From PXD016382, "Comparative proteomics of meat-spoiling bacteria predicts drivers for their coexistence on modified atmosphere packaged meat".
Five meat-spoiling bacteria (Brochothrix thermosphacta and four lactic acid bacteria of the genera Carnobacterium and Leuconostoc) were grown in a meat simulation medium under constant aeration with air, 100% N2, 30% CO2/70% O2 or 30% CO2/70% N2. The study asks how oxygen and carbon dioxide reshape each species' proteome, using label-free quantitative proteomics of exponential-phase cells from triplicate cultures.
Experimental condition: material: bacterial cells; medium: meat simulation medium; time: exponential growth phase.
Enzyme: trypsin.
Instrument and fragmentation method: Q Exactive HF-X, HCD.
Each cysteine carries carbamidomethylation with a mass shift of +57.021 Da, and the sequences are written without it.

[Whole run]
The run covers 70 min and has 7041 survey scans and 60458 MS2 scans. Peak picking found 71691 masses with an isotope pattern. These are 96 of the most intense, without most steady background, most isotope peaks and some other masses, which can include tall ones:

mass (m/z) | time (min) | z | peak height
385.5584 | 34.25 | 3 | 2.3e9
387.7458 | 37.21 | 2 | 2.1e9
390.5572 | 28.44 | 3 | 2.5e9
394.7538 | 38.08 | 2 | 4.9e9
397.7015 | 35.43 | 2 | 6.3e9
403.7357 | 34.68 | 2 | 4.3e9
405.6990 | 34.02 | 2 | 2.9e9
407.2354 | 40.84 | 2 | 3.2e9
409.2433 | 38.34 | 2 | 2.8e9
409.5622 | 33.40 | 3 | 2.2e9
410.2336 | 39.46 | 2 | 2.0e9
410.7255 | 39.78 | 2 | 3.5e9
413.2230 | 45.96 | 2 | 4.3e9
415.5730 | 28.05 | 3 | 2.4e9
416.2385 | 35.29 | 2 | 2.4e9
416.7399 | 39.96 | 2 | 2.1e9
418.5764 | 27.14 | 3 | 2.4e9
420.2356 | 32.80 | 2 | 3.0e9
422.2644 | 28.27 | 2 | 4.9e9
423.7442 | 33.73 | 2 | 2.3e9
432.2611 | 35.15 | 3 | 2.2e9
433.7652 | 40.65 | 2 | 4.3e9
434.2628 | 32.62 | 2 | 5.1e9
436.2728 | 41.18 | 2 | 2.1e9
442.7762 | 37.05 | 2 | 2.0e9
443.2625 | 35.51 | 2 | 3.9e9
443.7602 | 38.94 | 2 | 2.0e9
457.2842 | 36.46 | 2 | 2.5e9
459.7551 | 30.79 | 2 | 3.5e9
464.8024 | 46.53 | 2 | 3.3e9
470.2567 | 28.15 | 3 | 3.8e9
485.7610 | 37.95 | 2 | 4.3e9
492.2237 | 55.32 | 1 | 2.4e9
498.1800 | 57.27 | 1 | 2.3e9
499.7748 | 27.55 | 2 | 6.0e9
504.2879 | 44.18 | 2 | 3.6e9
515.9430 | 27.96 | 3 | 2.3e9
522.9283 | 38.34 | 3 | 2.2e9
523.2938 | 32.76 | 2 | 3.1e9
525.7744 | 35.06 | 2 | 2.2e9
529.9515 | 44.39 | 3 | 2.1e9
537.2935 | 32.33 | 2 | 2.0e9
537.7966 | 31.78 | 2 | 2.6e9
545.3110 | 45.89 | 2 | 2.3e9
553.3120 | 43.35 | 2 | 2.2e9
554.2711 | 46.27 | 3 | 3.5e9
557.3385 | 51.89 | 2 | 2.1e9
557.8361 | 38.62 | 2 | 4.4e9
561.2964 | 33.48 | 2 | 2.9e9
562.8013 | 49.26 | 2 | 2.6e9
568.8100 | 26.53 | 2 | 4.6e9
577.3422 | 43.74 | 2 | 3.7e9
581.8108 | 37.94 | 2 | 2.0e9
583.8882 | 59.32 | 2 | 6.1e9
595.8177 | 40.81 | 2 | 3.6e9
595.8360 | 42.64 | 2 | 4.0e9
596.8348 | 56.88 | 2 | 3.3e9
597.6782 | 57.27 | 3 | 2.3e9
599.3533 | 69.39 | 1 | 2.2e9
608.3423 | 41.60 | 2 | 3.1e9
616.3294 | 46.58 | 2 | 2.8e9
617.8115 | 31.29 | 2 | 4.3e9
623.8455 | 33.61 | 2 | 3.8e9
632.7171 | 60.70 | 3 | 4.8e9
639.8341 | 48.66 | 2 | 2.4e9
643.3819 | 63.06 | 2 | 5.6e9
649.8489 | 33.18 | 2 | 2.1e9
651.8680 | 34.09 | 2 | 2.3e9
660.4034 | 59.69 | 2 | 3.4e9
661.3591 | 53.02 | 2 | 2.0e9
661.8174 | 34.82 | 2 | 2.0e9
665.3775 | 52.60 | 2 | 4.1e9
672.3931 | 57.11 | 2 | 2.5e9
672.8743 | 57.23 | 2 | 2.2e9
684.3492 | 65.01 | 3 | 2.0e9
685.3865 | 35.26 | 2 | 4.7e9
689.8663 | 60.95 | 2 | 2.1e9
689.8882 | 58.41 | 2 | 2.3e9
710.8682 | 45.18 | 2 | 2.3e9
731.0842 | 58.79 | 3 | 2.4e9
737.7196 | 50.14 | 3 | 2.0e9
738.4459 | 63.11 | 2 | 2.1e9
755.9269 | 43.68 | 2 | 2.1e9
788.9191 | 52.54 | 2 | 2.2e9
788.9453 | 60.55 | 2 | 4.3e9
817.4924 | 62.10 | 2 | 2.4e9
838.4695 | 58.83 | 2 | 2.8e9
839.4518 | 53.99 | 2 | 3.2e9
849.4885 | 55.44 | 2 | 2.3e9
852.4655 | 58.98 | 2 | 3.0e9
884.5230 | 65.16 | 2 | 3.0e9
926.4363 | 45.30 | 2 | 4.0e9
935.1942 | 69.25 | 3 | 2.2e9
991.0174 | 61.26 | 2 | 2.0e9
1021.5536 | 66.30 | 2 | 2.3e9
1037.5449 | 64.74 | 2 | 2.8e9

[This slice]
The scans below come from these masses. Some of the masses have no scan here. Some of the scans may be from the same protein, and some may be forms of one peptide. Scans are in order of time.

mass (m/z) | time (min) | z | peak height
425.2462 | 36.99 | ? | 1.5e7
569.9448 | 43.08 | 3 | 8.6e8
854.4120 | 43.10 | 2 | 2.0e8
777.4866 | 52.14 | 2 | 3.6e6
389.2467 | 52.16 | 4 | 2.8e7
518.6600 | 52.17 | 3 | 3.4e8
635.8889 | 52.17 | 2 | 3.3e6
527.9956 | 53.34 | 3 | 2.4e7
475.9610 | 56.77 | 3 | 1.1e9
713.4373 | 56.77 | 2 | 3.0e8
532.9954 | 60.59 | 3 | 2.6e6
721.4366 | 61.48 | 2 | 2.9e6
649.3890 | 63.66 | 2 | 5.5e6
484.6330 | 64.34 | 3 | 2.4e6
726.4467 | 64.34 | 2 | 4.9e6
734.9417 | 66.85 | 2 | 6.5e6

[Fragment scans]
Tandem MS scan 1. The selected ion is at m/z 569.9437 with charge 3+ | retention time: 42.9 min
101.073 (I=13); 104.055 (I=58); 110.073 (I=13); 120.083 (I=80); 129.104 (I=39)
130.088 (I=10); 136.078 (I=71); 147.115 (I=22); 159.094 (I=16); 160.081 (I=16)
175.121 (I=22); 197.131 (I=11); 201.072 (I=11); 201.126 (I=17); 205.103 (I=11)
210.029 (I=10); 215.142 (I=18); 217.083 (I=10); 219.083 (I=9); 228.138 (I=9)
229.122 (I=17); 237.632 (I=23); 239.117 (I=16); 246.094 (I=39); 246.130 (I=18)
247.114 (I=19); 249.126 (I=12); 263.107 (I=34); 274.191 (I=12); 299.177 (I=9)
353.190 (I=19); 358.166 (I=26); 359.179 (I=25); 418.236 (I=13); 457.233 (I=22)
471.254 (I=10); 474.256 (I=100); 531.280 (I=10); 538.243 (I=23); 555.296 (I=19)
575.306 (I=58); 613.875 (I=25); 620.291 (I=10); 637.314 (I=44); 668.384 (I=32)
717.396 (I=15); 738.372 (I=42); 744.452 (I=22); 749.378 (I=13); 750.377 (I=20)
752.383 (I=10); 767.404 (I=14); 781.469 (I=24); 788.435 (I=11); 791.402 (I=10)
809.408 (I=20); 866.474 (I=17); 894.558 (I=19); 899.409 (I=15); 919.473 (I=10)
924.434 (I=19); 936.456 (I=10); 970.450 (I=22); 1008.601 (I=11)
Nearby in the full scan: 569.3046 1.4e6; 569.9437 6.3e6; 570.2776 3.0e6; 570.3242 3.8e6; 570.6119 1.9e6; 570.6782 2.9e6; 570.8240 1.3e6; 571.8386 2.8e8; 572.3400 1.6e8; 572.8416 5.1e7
Peak identities:
  101.07 immonium Q
  104.06 immonium M
  110.07 immonium H
  120.08 immonium F
  136.08 immonium Y
  175.12 y1+
  237.63 y4++
  239.12 b2+
  263.11 int(FD)
  457.23 y4-NH3+
  474.26 y4+
  538.24 b5+
  575.31 y5+
  620.29 b6-NH3+
  637.31 b6+
  738.37 y6+
  791.40 y7-H2O+
  809.41 y7+
  899.41 b8+
  924.43 y8+
  970.45 b9+
Suggested sequence: THNQGVFDAYTPAMR 0.99
Protein: Formate acetyltransferase (CNY62_04630, A0A291KJ35)

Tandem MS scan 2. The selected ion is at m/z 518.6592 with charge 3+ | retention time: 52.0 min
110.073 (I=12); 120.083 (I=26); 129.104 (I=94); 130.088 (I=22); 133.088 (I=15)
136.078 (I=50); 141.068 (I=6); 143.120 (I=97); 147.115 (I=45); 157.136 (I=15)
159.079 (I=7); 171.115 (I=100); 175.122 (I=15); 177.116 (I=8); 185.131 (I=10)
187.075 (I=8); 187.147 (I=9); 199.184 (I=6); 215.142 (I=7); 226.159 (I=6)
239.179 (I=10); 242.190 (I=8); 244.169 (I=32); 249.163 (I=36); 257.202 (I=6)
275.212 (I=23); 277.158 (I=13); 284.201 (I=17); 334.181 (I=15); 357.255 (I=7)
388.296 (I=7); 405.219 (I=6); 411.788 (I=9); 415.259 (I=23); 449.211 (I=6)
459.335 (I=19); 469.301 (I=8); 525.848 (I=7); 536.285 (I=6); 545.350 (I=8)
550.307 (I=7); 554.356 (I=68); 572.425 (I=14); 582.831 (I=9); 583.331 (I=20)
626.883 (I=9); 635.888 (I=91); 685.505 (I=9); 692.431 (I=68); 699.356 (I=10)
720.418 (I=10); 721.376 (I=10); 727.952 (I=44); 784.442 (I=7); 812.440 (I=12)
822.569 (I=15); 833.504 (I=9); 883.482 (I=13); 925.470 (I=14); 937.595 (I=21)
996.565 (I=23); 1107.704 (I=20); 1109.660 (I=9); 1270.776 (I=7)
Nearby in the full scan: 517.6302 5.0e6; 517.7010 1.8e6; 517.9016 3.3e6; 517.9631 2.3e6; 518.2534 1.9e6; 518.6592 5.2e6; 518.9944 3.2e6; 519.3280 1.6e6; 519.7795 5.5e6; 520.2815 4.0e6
Peak identities:
  110.07 immonium H
  129.10 y1-H2O+
  130.09 y1-NH3+
  136.08 immonium Y
  143.12 a2+
  147.12 y1+
  157.14 int(AL-CO)
  171.12 b2+
  185.13 int(AL)
  242.19 int(LK)
  249.16 int(LY-CO)
  257.20 y2-H2O+
  275.21 y2+
  277.16 int(LY)
  284.20 b3+
  334.18 int(LYG)
  388.30 y3+
  405.22 int(ALYG)
  411.79 y7++
  449.21 int(YGID)
  459.34 y4+
  469.30 y8++
  525.85 y9++
  545.35 y10-H2O++
  554.36 y10++
  572.43 y5+
  626.88 y11-H2O++
  635.89 y11++
  685.51 y6+
  692.43 y12++
  727.95 y13++
  822.57 y7+
  937.60 y8+
  1107.70 y10+
  1270.78 y11+
Suggested sequence: VALYGIDHLIALKK 0.99
Protein: Formate acetyltransferase (CNY62_04630, A0A291KJ35)

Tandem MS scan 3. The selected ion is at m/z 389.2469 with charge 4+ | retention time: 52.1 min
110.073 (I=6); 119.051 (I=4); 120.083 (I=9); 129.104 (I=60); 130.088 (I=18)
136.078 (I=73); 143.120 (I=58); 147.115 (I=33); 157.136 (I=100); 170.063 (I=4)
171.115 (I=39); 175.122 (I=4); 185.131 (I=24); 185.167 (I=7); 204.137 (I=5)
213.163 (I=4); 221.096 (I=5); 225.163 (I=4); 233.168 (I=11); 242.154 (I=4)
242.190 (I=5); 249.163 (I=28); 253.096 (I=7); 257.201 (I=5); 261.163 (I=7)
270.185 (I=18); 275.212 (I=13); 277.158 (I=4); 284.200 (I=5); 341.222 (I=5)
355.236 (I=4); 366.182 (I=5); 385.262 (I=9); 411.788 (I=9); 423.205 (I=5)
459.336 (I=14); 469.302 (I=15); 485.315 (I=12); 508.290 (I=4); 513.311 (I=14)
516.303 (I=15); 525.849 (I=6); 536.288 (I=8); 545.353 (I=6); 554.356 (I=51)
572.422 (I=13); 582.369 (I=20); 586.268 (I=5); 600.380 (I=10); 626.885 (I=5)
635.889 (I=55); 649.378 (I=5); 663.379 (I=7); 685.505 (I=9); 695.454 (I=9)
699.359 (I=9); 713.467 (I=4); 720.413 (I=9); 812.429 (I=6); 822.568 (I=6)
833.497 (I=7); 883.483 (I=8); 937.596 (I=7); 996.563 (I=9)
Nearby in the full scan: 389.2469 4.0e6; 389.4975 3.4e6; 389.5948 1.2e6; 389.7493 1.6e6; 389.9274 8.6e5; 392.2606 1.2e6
Same neutral mass as scan 2, at another charge and at about the same time. Shared peaks include scan 2's y6+, y7+, y7++, y8+, y8++, y9++, y10++ and y11++.
Peak identities:
  110.07 immonium H
  129.10 y1-H2O+
  130.09 y1-NH3+
  136.08 immonium Y
  143.12 a2+
  147.12 y1+
  157.14 int(AL-CO)
  171.12 b2+
  185.13 int(AL)
  221.10 int(YG)
  242.19 int(LK)
  249.16 int(LY-CO)
  253.10 int(DH)
  257.20 y2-H2O+
  275.21 y2+
  277.16 int(LY)
  284.20 b3+
  366.18 int(IDH)
  411.79 y7++
  423.21 int(GIDH)
  459.34 y4+
  469.30 y8++
  525.85 y9++
  545.35 y10-H2O++
  554.36 y10++
  572.42 y5+
  626.89 y11-H2O++
  635.89 y11++
  685.51 y6+
  822.57 y7+
  937.60 y8+
Suggested sequence: VALYGIDHLIALKK 0.99
Protein: Formate acetyltransferase (CNY62_04630, A0A291KJ35)

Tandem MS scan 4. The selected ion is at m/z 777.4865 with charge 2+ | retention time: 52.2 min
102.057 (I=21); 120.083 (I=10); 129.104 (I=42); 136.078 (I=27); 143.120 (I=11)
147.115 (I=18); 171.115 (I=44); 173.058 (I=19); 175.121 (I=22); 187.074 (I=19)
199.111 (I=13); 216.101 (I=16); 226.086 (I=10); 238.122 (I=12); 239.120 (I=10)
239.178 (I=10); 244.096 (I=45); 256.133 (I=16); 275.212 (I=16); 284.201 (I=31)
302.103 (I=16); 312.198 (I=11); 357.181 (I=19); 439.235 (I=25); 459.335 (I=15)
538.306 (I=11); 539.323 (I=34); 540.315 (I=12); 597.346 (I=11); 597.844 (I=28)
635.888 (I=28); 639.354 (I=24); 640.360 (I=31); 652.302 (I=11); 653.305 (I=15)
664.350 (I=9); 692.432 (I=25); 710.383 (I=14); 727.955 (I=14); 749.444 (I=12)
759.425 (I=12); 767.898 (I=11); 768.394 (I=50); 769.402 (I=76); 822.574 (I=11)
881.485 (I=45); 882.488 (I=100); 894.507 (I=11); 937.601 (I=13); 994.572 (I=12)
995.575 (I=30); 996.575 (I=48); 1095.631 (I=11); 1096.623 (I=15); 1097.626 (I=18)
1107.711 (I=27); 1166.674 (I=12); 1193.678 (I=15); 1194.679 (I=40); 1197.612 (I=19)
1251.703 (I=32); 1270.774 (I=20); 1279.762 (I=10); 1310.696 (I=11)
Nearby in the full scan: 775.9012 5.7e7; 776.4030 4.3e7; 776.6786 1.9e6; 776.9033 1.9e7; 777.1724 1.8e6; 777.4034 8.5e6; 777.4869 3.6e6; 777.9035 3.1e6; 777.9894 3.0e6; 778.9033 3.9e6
The same neutral mass as scan 3, in a different charge state and at about the same time. The peaks in common include that scan's b2+, b3+, y1+, y2+, y4+, y7+, y8+ and y11++.
Peak identities:
  129.10 y1-H2O+
  136.08 immonium Y
  143.12 a2+
  147.12 y1+
  171.12 b2+
  275.21 y2+
  284.20 b3+
  459.34 y4+
  539.32 b10-H2O++
  635.89 y11++
  692.43 y12++
  727.96 y13++
  822.57 y7+
  937.60 y8+
  1095.63 b10+
  1107.71 y10+
  1166.67 b11+
  1270.77 y11+
  1279.76 b12+
Suggested sequence: VALYGIDHLIALKK 0.99
Protein: Formate acetyltransferase (CNY62_04630, A0A291KJ35)
Further peaks fit a co-eluting peptide: DGEGPTLIETVTYR (2+), giving b2+ 173.06, y1+ 175.12, b3+ 302.10, y3+ 439.24, y4+ 538.31, y5+ 639.35, y7+ 881.49, y8+ 994.57

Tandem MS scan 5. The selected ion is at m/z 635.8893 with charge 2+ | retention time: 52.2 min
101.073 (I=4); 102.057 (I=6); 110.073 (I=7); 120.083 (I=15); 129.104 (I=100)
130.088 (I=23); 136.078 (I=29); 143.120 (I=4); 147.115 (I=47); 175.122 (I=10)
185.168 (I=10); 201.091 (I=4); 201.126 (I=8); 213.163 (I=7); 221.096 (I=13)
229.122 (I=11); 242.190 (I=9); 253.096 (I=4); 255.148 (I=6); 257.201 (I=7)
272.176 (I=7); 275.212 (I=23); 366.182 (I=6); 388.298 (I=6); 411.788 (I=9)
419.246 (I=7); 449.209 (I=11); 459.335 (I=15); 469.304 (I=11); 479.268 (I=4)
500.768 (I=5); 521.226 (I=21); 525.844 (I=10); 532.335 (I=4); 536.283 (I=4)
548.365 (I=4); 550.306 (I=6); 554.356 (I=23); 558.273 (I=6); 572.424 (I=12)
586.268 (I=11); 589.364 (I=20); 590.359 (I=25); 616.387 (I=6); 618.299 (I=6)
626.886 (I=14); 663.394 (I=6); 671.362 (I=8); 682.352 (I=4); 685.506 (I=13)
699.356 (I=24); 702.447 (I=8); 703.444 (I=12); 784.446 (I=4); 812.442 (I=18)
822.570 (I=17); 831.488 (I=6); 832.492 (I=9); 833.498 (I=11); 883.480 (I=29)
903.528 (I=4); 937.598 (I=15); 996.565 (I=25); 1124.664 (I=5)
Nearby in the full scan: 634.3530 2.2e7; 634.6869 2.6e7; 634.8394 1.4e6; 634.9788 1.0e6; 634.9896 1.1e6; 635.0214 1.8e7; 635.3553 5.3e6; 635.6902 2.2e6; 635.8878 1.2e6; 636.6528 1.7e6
Relative to scan 2, this peptide measures about 283.19 Da lighter. The two peak together, so the shorter may have broken off the longer in the ion source. Shared peaks include that scan's y5+, y6+, y7+, y7++, y8+, y8++, y9++ and y10++.
Peak identities:
  110.07 immonium H
  129.10 y1-H2O+
  130.09 y1-NH3+
  136.08 immonium Y
  147.12 y1+
  201.13 int(ID-CO)
  221.10 b2+
  229.12 int(ID)
  242.19 int(LK)
  253.10 int(DH)
  257.20 y2-H2O+
  275.21 y2+
  366.18 int(IDH)
  388.30 y3+
  411.79 y7++
  449.21 b4+
  459.34 y4+
  469.30 y8++
  479.27 int(IDHL)
  525.84 y9++
  554.36 y10++
  558.27 a5+
  572.42 y5+
  586.27 b5+
  626.89 prec-H2O++
  671.36 a6+
  685.51 y6+
  699.36 b6+
  784.45 a7+
  812.44 b7+
  822.57 y7+
  883.48 b8+
  937.60 y8+
  996.57 b9+
  1124.66 b10+
Suggested sequence: YGIDHLIALKK 0.99
Protein: Formate acetyltransferase (CNY62_04630, A0A291KJ35)

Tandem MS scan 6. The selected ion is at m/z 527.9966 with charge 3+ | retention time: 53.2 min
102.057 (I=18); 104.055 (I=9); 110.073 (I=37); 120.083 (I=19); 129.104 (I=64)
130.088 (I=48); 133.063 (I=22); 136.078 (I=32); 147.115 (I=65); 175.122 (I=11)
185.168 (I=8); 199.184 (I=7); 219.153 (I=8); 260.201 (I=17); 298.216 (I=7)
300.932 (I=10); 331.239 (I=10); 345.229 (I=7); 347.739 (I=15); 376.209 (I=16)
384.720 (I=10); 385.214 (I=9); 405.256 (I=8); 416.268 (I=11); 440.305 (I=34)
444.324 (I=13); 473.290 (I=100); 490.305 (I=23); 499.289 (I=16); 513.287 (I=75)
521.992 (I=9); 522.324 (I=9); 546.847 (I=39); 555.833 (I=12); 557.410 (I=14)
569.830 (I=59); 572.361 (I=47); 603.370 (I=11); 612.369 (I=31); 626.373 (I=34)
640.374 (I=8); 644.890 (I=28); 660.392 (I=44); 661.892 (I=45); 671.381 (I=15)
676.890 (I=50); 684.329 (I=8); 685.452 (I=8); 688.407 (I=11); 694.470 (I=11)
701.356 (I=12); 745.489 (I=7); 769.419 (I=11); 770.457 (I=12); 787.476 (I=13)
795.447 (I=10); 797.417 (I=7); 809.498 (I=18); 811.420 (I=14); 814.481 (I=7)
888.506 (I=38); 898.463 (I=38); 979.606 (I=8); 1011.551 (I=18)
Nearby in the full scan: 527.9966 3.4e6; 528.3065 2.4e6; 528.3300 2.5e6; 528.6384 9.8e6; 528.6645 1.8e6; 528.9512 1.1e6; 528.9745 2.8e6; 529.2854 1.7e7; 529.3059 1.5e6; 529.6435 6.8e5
Peak identities:
  110.07 immonium H
  120.08 b2-NH3++
  129.10 y1-H2O+
  130.09 y1-NH3+
  136.08 immonium Y
  147.12 y1+
  260.20 y2+
  298.22 int(LIA)
  331.24 y3+
  347.74 y6++
  405.26 y7++
  440.31 b4+
  444.32 y4+
  490.31 y9++
  513.29 b9++
  521.99 prec-H2O+++
  522.32 prec-NH3+++
  557.41 y5+
  569.83 b10++
  603.37 b5+
  626.37 b11++
  660.39 b6+
  661.89 b12++
  694.47 y6+
  809.50 y7+
  888.51 b8+
  979.61 y9+
Suggested sequence: RVALYGIDHLIALK 0.99
Protein: Formate acetyltransferase (CNY62_04630, A0A291KJ35)
Further peaks fit a co-eluting peptide: KTPEAIEEIVGAAVR (3+), giving y1+ 175.12, y3+ 345.23, y4+ 416.27, y5+ 473.29, y6+ 572.36, b6+ 640.37, b7+ 769.42, b8+ 898.46, b9+ 1011.55

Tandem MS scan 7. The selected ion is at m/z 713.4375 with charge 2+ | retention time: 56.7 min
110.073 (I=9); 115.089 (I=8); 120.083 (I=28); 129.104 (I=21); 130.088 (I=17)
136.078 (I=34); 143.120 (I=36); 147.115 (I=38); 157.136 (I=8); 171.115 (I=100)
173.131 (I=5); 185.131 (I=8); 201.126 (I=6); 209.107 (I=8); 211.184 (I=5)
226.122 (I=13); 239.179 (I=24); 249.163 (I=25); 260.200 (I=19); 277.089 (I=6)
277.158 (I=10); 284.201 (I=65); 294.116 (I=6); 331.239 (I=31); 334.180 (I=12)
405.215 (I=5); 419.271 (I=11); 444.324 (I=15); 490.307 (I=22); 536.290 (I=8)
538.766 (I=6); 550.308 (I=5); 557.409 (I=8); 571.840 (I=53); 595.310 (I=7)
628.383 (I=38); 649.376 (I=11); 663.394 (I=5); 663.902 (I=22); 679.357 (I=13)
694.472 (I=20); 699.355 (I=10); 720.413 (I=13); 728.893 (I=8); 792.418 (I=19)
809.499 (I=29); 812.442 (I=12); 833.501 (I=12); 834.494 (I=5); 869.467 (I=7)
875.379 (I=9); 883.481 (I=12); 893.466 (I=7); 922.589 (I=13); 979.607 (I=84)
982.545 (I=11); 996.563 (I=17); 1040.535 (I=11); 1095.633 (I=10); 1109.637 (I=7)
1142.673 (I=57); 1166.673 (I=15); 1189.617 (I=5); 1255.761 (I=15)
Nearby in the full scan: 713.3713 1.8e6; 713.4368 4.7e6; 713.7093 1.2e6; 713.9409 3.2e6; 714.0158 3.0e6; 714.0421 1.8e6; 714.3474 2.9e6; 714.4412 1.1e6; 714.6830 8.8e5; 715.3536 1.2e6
Compared with scan 2, the neutral mass is about 128.10 Da lighter. Shared peaks include that scan's b2+, b3+ and y1+. Moved by the same mass: that scan's y3+ to 260.20 (y2+ here), y4+ to 331.24 (y3+ here), y5+ to 444.32 (y4+ here), y6+ to 557.41 (y5+ here), y7+ to 694.47 (y6+ here).
Peak identities:
  110.07 immonium H
  129.10 y1-H2O+
  130.09 y1-NH3+
  136.08 immonium Y
  143.12 a2+
  147.12 y1+
  157.14 int(AL-CO)
  171.12 b2+
  185.13 int(AL)
  249.16 int(LY-CO)
  260.20 y2+
  277.16 int(LY)
  284.20 b3+
  331.24 y3+
  334.18 int(LYG)
  444.32 y4+
  490.31 y9++
  557.41 y5+
  571.84 y10++
  628.38 y11++
  663.90 y12++
  694.47 y6+
  809.50 y7+
  869.47 b8+
  922.59 y8+
  979.61 y9+
  982.55 b9+
  1095.63 b10+
  1142.67 y10+
  1166.67 b11+
  1255.76 y11+
Suggested sequence: VALYGIDHLIALK 0.99
Protein: Formate acetyltransferase (CNY62_04630, A0A291KJ35)

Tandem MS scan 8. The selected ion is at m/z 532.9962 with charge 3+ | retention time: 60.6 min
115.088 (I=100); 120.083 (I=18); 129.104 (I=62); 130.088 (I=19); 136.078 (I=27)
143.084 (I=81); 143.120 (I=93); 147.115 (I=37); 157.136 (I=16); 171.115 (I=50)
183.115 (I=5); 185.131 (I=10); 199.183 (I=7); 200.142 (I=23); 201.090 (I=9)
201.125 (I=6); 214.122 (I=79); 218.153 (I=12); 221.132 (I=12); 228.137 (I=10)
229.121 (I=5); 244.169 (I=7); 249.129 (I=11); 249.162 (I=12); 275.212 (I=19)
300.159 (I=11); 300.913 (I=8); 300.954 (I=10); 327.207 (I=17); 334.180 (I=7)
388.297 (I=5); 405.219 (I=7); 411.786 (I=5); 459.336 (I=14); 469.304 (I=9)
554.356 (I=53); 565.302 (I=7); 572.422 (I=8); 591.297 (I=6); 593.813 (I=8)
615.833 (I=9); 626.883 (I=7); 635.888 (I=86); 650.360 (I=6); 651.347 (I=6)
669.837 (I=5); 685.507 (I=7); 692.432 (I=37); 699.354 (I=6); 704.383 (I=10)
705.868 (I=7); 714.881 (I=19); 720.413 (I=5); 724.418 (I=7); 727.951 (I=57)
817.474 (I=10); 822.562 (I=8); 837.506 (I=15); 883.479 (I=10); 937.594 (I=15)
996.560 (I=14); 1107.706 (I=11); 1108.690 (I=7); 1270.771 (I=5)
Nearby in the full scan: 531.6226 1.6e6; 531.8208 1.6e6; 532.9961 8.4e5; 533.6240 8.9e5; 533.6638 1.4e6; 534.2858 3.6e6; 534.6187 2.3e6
Relative to scan 3, this peptide measures about 43.01 Da heavier. Recurring here: that scan's y5+, y6+, y7+, y7++, y8+, y8++, y10++ and y11++. Shifted by that mass: scan 3's b2+ to 214.12, b3+ to 327.21.
Peak identities:
  115.09 a1+
  129.10 y1-H2O+
  130.09 y1-NH3+
  136.08 immonium Y
  143.08 b1+
  143.12 int(GI-CO)
  147.12 y1+
  157.14 int(AL-CO)
  171.12 int(GI)
  185.13 int(AL)
  201.13 int(ID-CO)
  214.12 b2+
  229.12 int(ID)
  275.21 y2+
  327.21 b3+
  334.18 int(LYG)
  388.30 y3+
  405.22 int(ALYG)
  411.79 y7++
  459.34 y4+
  469.30 y8++
  554.36 y10++
  572.42 y5+
  626.88 y11-H2O++
  635.89 y11++
  685.51 y6+
  692.43 y12++
  727.95 y13++
  822.56 y7+
  937.59 y8+
  1107.71 y10+
  1270.77 y11+
Suggested sequence: (carb)-VALYGIDHLIALKK 0.85; or other 0.15
Protein: Formate acetyltransferase (CNY62_04630, A0A291KJ35)

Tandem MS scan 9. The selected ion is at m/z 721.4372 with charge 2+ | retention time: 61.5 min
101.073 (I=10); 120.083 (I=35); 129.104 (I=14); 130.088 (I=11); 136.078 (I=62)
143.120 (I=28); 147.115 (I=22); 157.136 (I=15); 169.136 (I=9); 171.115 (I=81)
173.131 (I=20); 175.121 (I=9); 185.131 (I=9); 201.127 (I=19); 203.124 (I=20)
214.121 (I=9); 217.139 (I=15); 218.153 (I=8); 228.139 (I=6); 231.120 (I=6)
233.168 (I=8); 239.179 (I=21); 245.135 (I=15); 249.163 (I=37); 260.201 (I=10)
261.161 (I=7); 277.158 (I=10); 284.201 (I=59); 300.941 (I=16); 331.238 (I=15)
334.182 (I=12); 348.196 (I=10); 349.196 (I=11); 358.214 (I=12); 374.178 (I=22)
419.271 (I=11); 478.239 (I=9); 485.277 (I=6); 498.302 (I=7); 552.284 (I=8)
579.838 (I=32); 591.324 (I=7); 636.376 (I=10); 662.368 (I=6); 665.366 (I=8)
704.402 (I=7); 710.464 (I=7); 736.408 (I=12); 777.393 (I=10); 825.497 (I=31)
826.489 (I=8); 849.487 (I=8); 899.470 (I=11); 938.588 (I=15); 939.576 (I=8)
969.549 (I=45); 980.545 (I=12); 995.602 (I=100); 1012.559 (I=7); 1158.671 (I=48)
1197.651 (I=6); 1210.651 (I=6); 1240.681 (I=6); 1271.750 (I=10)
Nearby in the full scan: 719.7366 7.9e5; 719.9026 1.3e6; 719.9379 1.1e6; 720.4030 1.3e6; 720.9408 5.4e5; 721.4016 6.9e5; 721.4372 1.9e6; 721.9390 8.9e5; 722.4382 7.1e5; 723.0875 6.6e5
Against scan 7, this peptide measures about 16.00 Da heavier. Recurring here: scan 7's b2+, b3+, y1+, y2+ and y3+. Shifted by that mass, divided by the ion's charge: scan 7's y6+ to 710.46, y7+ to 825.50, y8+ to 938.59, y9+ to 995.60, y9++ to 498.30.
Peak identities:
  129.10 y1-H2O+
  130.09 y1-NH3+
  136.08 immonium Y
  143.12 a2+
  147.12 y1+
  157.14 int(AL-CO)
  171.12 b2+
  185.13 int(AL)
  249.16 int(LY-CO)
  260.20 y2+
  277.16 int(LY)
  284.20 b3+
  331.24 y3+
  334.18 int(LYG)
  348.20 int(ALY)
  498.30 y9++
  579.84 y10++
  636.38 y11++
  710.46 y6+
  825.50 y7+
  938.59 y8+
  995.60 y9+
  1158.67 y10+
  1271.75 y11+
Suggested sequence: VALYGIDH(ox)LIALK 0.70; or other 0.30
Protein: Formate acetyltransferase (CNY62_04630, A0A291KJ35), if the peptide is right

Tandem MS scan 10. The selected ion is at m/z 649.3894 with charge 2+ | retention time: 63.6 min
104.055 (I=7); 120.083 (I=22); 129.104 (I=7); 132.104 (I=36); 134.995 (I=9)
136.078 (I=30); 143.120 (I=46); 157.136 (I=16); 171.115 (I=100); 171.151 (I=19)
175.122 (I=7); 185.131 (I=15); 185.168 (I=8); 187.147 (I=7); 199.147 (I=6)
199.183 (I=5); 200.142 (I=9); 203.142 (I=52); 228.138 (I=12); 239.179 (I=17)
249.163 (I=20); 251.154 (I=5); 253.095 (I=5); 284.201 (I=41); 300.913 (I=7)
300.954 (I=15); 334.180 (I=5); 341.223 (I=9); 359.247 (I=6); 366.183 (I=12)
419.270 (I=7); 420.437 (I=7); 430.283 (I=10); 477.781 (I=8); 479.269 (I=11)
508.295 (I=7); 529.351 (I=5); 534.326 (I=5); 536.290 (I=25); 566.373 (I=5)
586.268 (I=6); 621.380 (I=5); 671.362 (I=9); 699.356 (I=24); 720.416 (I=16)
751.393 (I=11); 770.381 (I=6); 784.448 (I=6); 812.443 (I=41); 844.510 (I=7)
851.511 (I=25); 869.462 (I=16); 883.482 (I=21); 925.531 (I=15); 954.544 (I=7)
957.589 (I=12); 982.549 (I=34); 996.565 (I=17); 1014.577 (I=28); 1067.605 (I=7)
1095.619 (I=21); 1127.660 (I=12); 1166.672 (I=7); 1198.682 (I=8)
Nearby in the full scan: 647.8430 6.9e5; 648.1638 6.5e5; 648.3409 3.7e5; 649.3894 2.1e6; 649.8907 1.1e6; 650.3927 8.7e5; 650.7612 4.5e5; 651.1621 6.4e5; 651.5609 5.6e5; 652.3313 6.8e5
Relative to scan 7, the neutral mass is about 128.10 Da lighter. Shared peaks include that scan's b2+, b3+, b8+, b9+ and b11+. Shifted by that mass: scan 7's y2+ to 132.10 (y1+ here), y3+ to 203.14 (y2+ here), y6+ to 566.37 (y5+ here), y9+ to 851.51 (y8+ here), y10+ to 1014.58 (y9+ here).
Peak identities:
  132.10 y1+
  136.08 immonium Y
  143.12 a2+
  171.12 b2+
  185.13 y2-H2O+
  203.14 y2+
  251.15 int(HL)
  253.10 int(DH)
  284.20 b3+
  334.18 int(LYG)
  366.18 int(IDH)
  479.27 int(IDHL)
  566.37 y5+
  851.51 y8+
  869.46 b8+
  982.55 b9+
  996.57 y9-H2O+
  1014.58 y9+
  1127.66 y10+
  1166.67 b11+
Suggested sequence: VALYGIDHLIAL 0.99
Protein: Formate acetyltransferase (CNY62_04630, A0A291KJ35)

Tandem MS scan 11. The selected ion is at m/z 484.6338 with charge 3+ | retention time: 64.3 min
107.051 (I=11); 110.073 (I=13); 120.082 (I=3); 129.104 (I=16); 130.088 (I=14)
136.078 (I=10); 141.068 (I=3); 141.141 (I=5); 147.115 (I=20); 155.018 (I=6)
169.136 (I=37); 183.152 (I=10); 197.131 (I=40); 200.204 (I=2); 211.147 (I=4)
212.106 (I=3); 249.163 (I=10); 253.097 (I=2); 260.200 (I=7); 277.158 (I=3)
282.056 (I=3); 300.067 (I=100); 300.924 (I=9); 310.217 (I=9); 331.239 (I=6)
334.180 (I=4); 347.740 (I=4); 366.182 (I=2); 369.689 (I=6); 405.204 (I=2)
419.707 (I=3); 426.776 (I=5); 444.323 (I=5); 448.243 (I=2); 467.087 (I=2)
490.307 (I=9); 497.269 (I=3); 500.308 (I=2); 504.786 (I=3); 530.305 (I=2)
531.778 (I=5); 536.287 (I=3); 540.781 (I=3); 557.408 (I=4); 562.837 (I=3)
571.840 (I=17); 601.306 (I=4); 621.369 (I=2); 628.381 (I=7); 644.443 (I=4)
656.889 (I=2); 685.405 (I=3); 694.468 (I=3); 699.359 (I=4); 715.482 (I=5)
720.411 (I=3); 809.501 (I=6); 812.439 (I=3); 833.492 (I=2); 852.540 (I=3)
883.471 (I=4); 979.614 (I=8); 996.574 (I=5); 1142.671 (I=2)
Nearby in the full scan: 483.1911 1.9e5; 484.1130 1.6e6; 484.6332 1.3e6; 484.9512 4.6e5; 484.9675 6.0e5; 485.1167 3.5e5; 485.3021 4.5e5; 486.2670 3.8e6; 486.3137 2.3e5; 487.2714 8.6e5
Relative to scan 7, this peptide measures about 26.02 Da heavier. Recurring here: scan 7's y5+, y6+, y7+, y9+, y9++, y10+, y10++ and y11++. Shifted by that mass: that scan's b2+ to 197.13, b3+ to 310.22.
Peak identities:
  110.07 immonium H
  129.10 y1-H2O+
  130.09 y1-NH3+
  136.08 immonium Y
  147.12 y1+
  169.14 a2+
  197.13 b2+
  249.16 int(LY-CO)
  253.10 int(DH)
  260.20 y2+
  277.16 int(LY)
  310.22 b3+
  331.24 y3+
  334.18 int(LYG)
  347.74 y6++
  366.18 int(IDH)
  444.32 y4+
  448.24 b8++
  490.31 y9++
  504.79 b9++
  530.31 b5+
  557.41 y5+
  562.84 y10-H2O++
  571.84 y10++
  628.38 y11++
  694.47 y6+
  809.50 y7+
  979.61 y9+
  1142.67 y10+
Suggested sequence: (+26)-VALYGIDHLIALK 0.85; or other 0.15
Protein: Formate acetyltransferase (CNY62_04630, A0A291KJ35)

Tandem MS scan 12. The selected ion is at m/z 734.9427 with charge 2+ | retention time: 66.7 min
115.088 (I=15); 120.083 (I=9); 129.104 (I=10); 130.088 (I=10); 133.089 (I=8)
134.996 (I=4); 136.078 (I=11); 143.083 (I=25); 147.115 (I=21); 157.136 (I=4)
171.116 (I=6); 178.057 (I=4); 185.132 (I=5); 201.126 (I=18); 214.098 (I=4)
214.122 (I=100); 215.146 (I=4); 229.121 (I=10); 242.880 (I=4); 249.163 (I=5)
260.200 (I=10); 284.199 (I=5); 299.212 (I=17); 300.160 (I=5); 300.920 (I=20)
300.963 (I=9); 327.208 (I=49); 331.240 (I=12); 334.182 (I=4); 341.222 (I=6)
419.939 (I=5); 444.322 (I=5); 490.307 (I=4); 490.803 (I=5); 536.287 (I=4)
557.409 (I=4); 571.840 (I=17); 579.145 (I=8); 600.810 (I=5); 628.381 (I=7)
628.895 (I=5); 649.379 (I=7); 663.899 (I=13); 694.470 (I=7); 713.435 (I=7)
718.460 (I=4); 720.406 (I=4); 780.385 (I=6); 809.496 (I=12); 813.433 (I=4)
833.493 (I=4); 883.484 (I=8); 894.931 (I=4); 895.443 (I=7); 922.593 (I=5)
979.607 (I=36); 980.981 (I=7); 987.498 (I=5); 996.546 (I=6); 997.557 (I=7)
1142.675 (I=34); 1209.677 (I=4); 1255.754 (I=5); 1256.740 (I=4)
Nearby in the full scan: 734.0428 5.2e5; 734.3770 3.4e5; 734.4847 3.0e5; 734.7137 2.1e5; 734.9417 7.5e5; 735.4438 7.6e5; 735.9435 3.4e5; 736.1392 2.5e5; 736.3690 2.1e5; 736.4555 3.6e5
Against scan 7, the neutral mass is about 43.01 Da heavier. Recurring here: that scan's y8+, y9+, y9++, y10+, y10++, y11+, y11++ and y12++. Moved by the same mass: scan 7's b2+ to 214.12, b3+ to 327.21, b11+ to 1209.68.
Peak identities:
  115.09 a1+
  129.10 y1-H2O+
  130.09 y1-NH3+
  136.08 immonium Y
  143.08 b1+
  147.12 y1+
  157.14 int(AL-CO)
  171.12 int(GI)
  185.13 int(AL)
  201.13 int(ID-CO)
  214.12 b2+
  229.12 int(ID)
  260.20 y2+
  299.21 a3+
  327.21 b3+
  331.24 y3+
  334.18 int(LYG)
  444.32 y4+
  490.31 y9++
  557.41 y5+
  571.84 y10++
  628.38 y11++
  663.90 y12++
  694.47 y6+
  809.50 y7+
  922.59 y8+
  979.61 y9+
  1142.68 y10+
  1209.68 b11+
  1255.75 y11+
Suggested sequence: (carb)-VALYGIDHLIALK 0.85; or other 0.15
Protein: Formate acetyltransferase (CNY62_04630, A0A291KJ35)

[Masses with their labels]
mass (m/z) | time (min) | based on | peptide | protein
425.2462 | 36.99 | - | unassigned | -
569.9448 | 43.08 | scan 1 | THNQGVFDAYTPAMR | Formate acetyltransferase (A0A291KJ35)
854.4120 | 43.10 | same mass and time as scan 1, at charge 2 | THNQGVFDAYTPAMR | Formate acetyltransferase (A0A291KJ35)
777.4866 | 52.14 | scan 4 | VALYGIDHLIALKK | Formate acetyltransferase (A0A291KJ35)
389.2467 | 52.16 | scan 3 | VALYGIDHLIALKK | Formate acetyltransferase (A0A291KJ35)
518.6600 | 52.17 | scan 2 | VALYGIDHLIALKK | Formate acetyltransferase (A0A291KJ35)
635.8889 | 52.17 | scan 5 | YGIDHLIALKK | Formate acetyltransferase (A0A291KJ35)
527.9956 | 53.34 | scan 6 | RVALYGIDHLIALK | Formate acetyltransferase (A0A291KJ35)
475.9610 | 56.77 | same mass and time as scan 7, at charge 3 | VALYGIDHLIALK | Formate acetyltransferase (A0A291KJ35)
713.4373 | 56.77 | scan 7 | VALYGIDHLIALK | Formate acetyltransferase (A0A291KJ35)
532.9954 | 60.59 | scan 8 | (carb)-VALYGIDHLIALKK | Formate acetyltransferase (A0A291KJ35)
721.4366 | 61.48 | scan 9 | VALYGIDH(ox)LIALK (uncertain) | Formate acetyltransferase (A0A291KJ35), if the peptide is right
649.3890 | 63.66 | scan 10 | VALYGIDHLIAL | Formate acetyltransferase (A0A291KJ35)
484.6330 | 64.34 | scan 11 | (+26)-VALYGIDHLIALK | Formate acetyltransferase (A0A291KJ35)
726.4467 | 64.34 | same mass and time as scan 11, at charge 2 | (+26)-VALYGIDHLIALK | Formate acetyltransferase (A0A291KJ35)
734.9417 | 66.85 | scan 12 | (carb)-VALYGIDHLIALK | Formate acetyltransferase (A0A291KJ35)

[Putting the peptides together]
- Scans 1, 2, 3, 4, 5, 6, 7, 8, 10, 11 and 12: 6 peptides of Formate acetyltransferase (CNY62_04630, A0A291KJ35). These scans cover residues 144-158 and 184-198 of its 750 residues. Scan 9 may belong here too.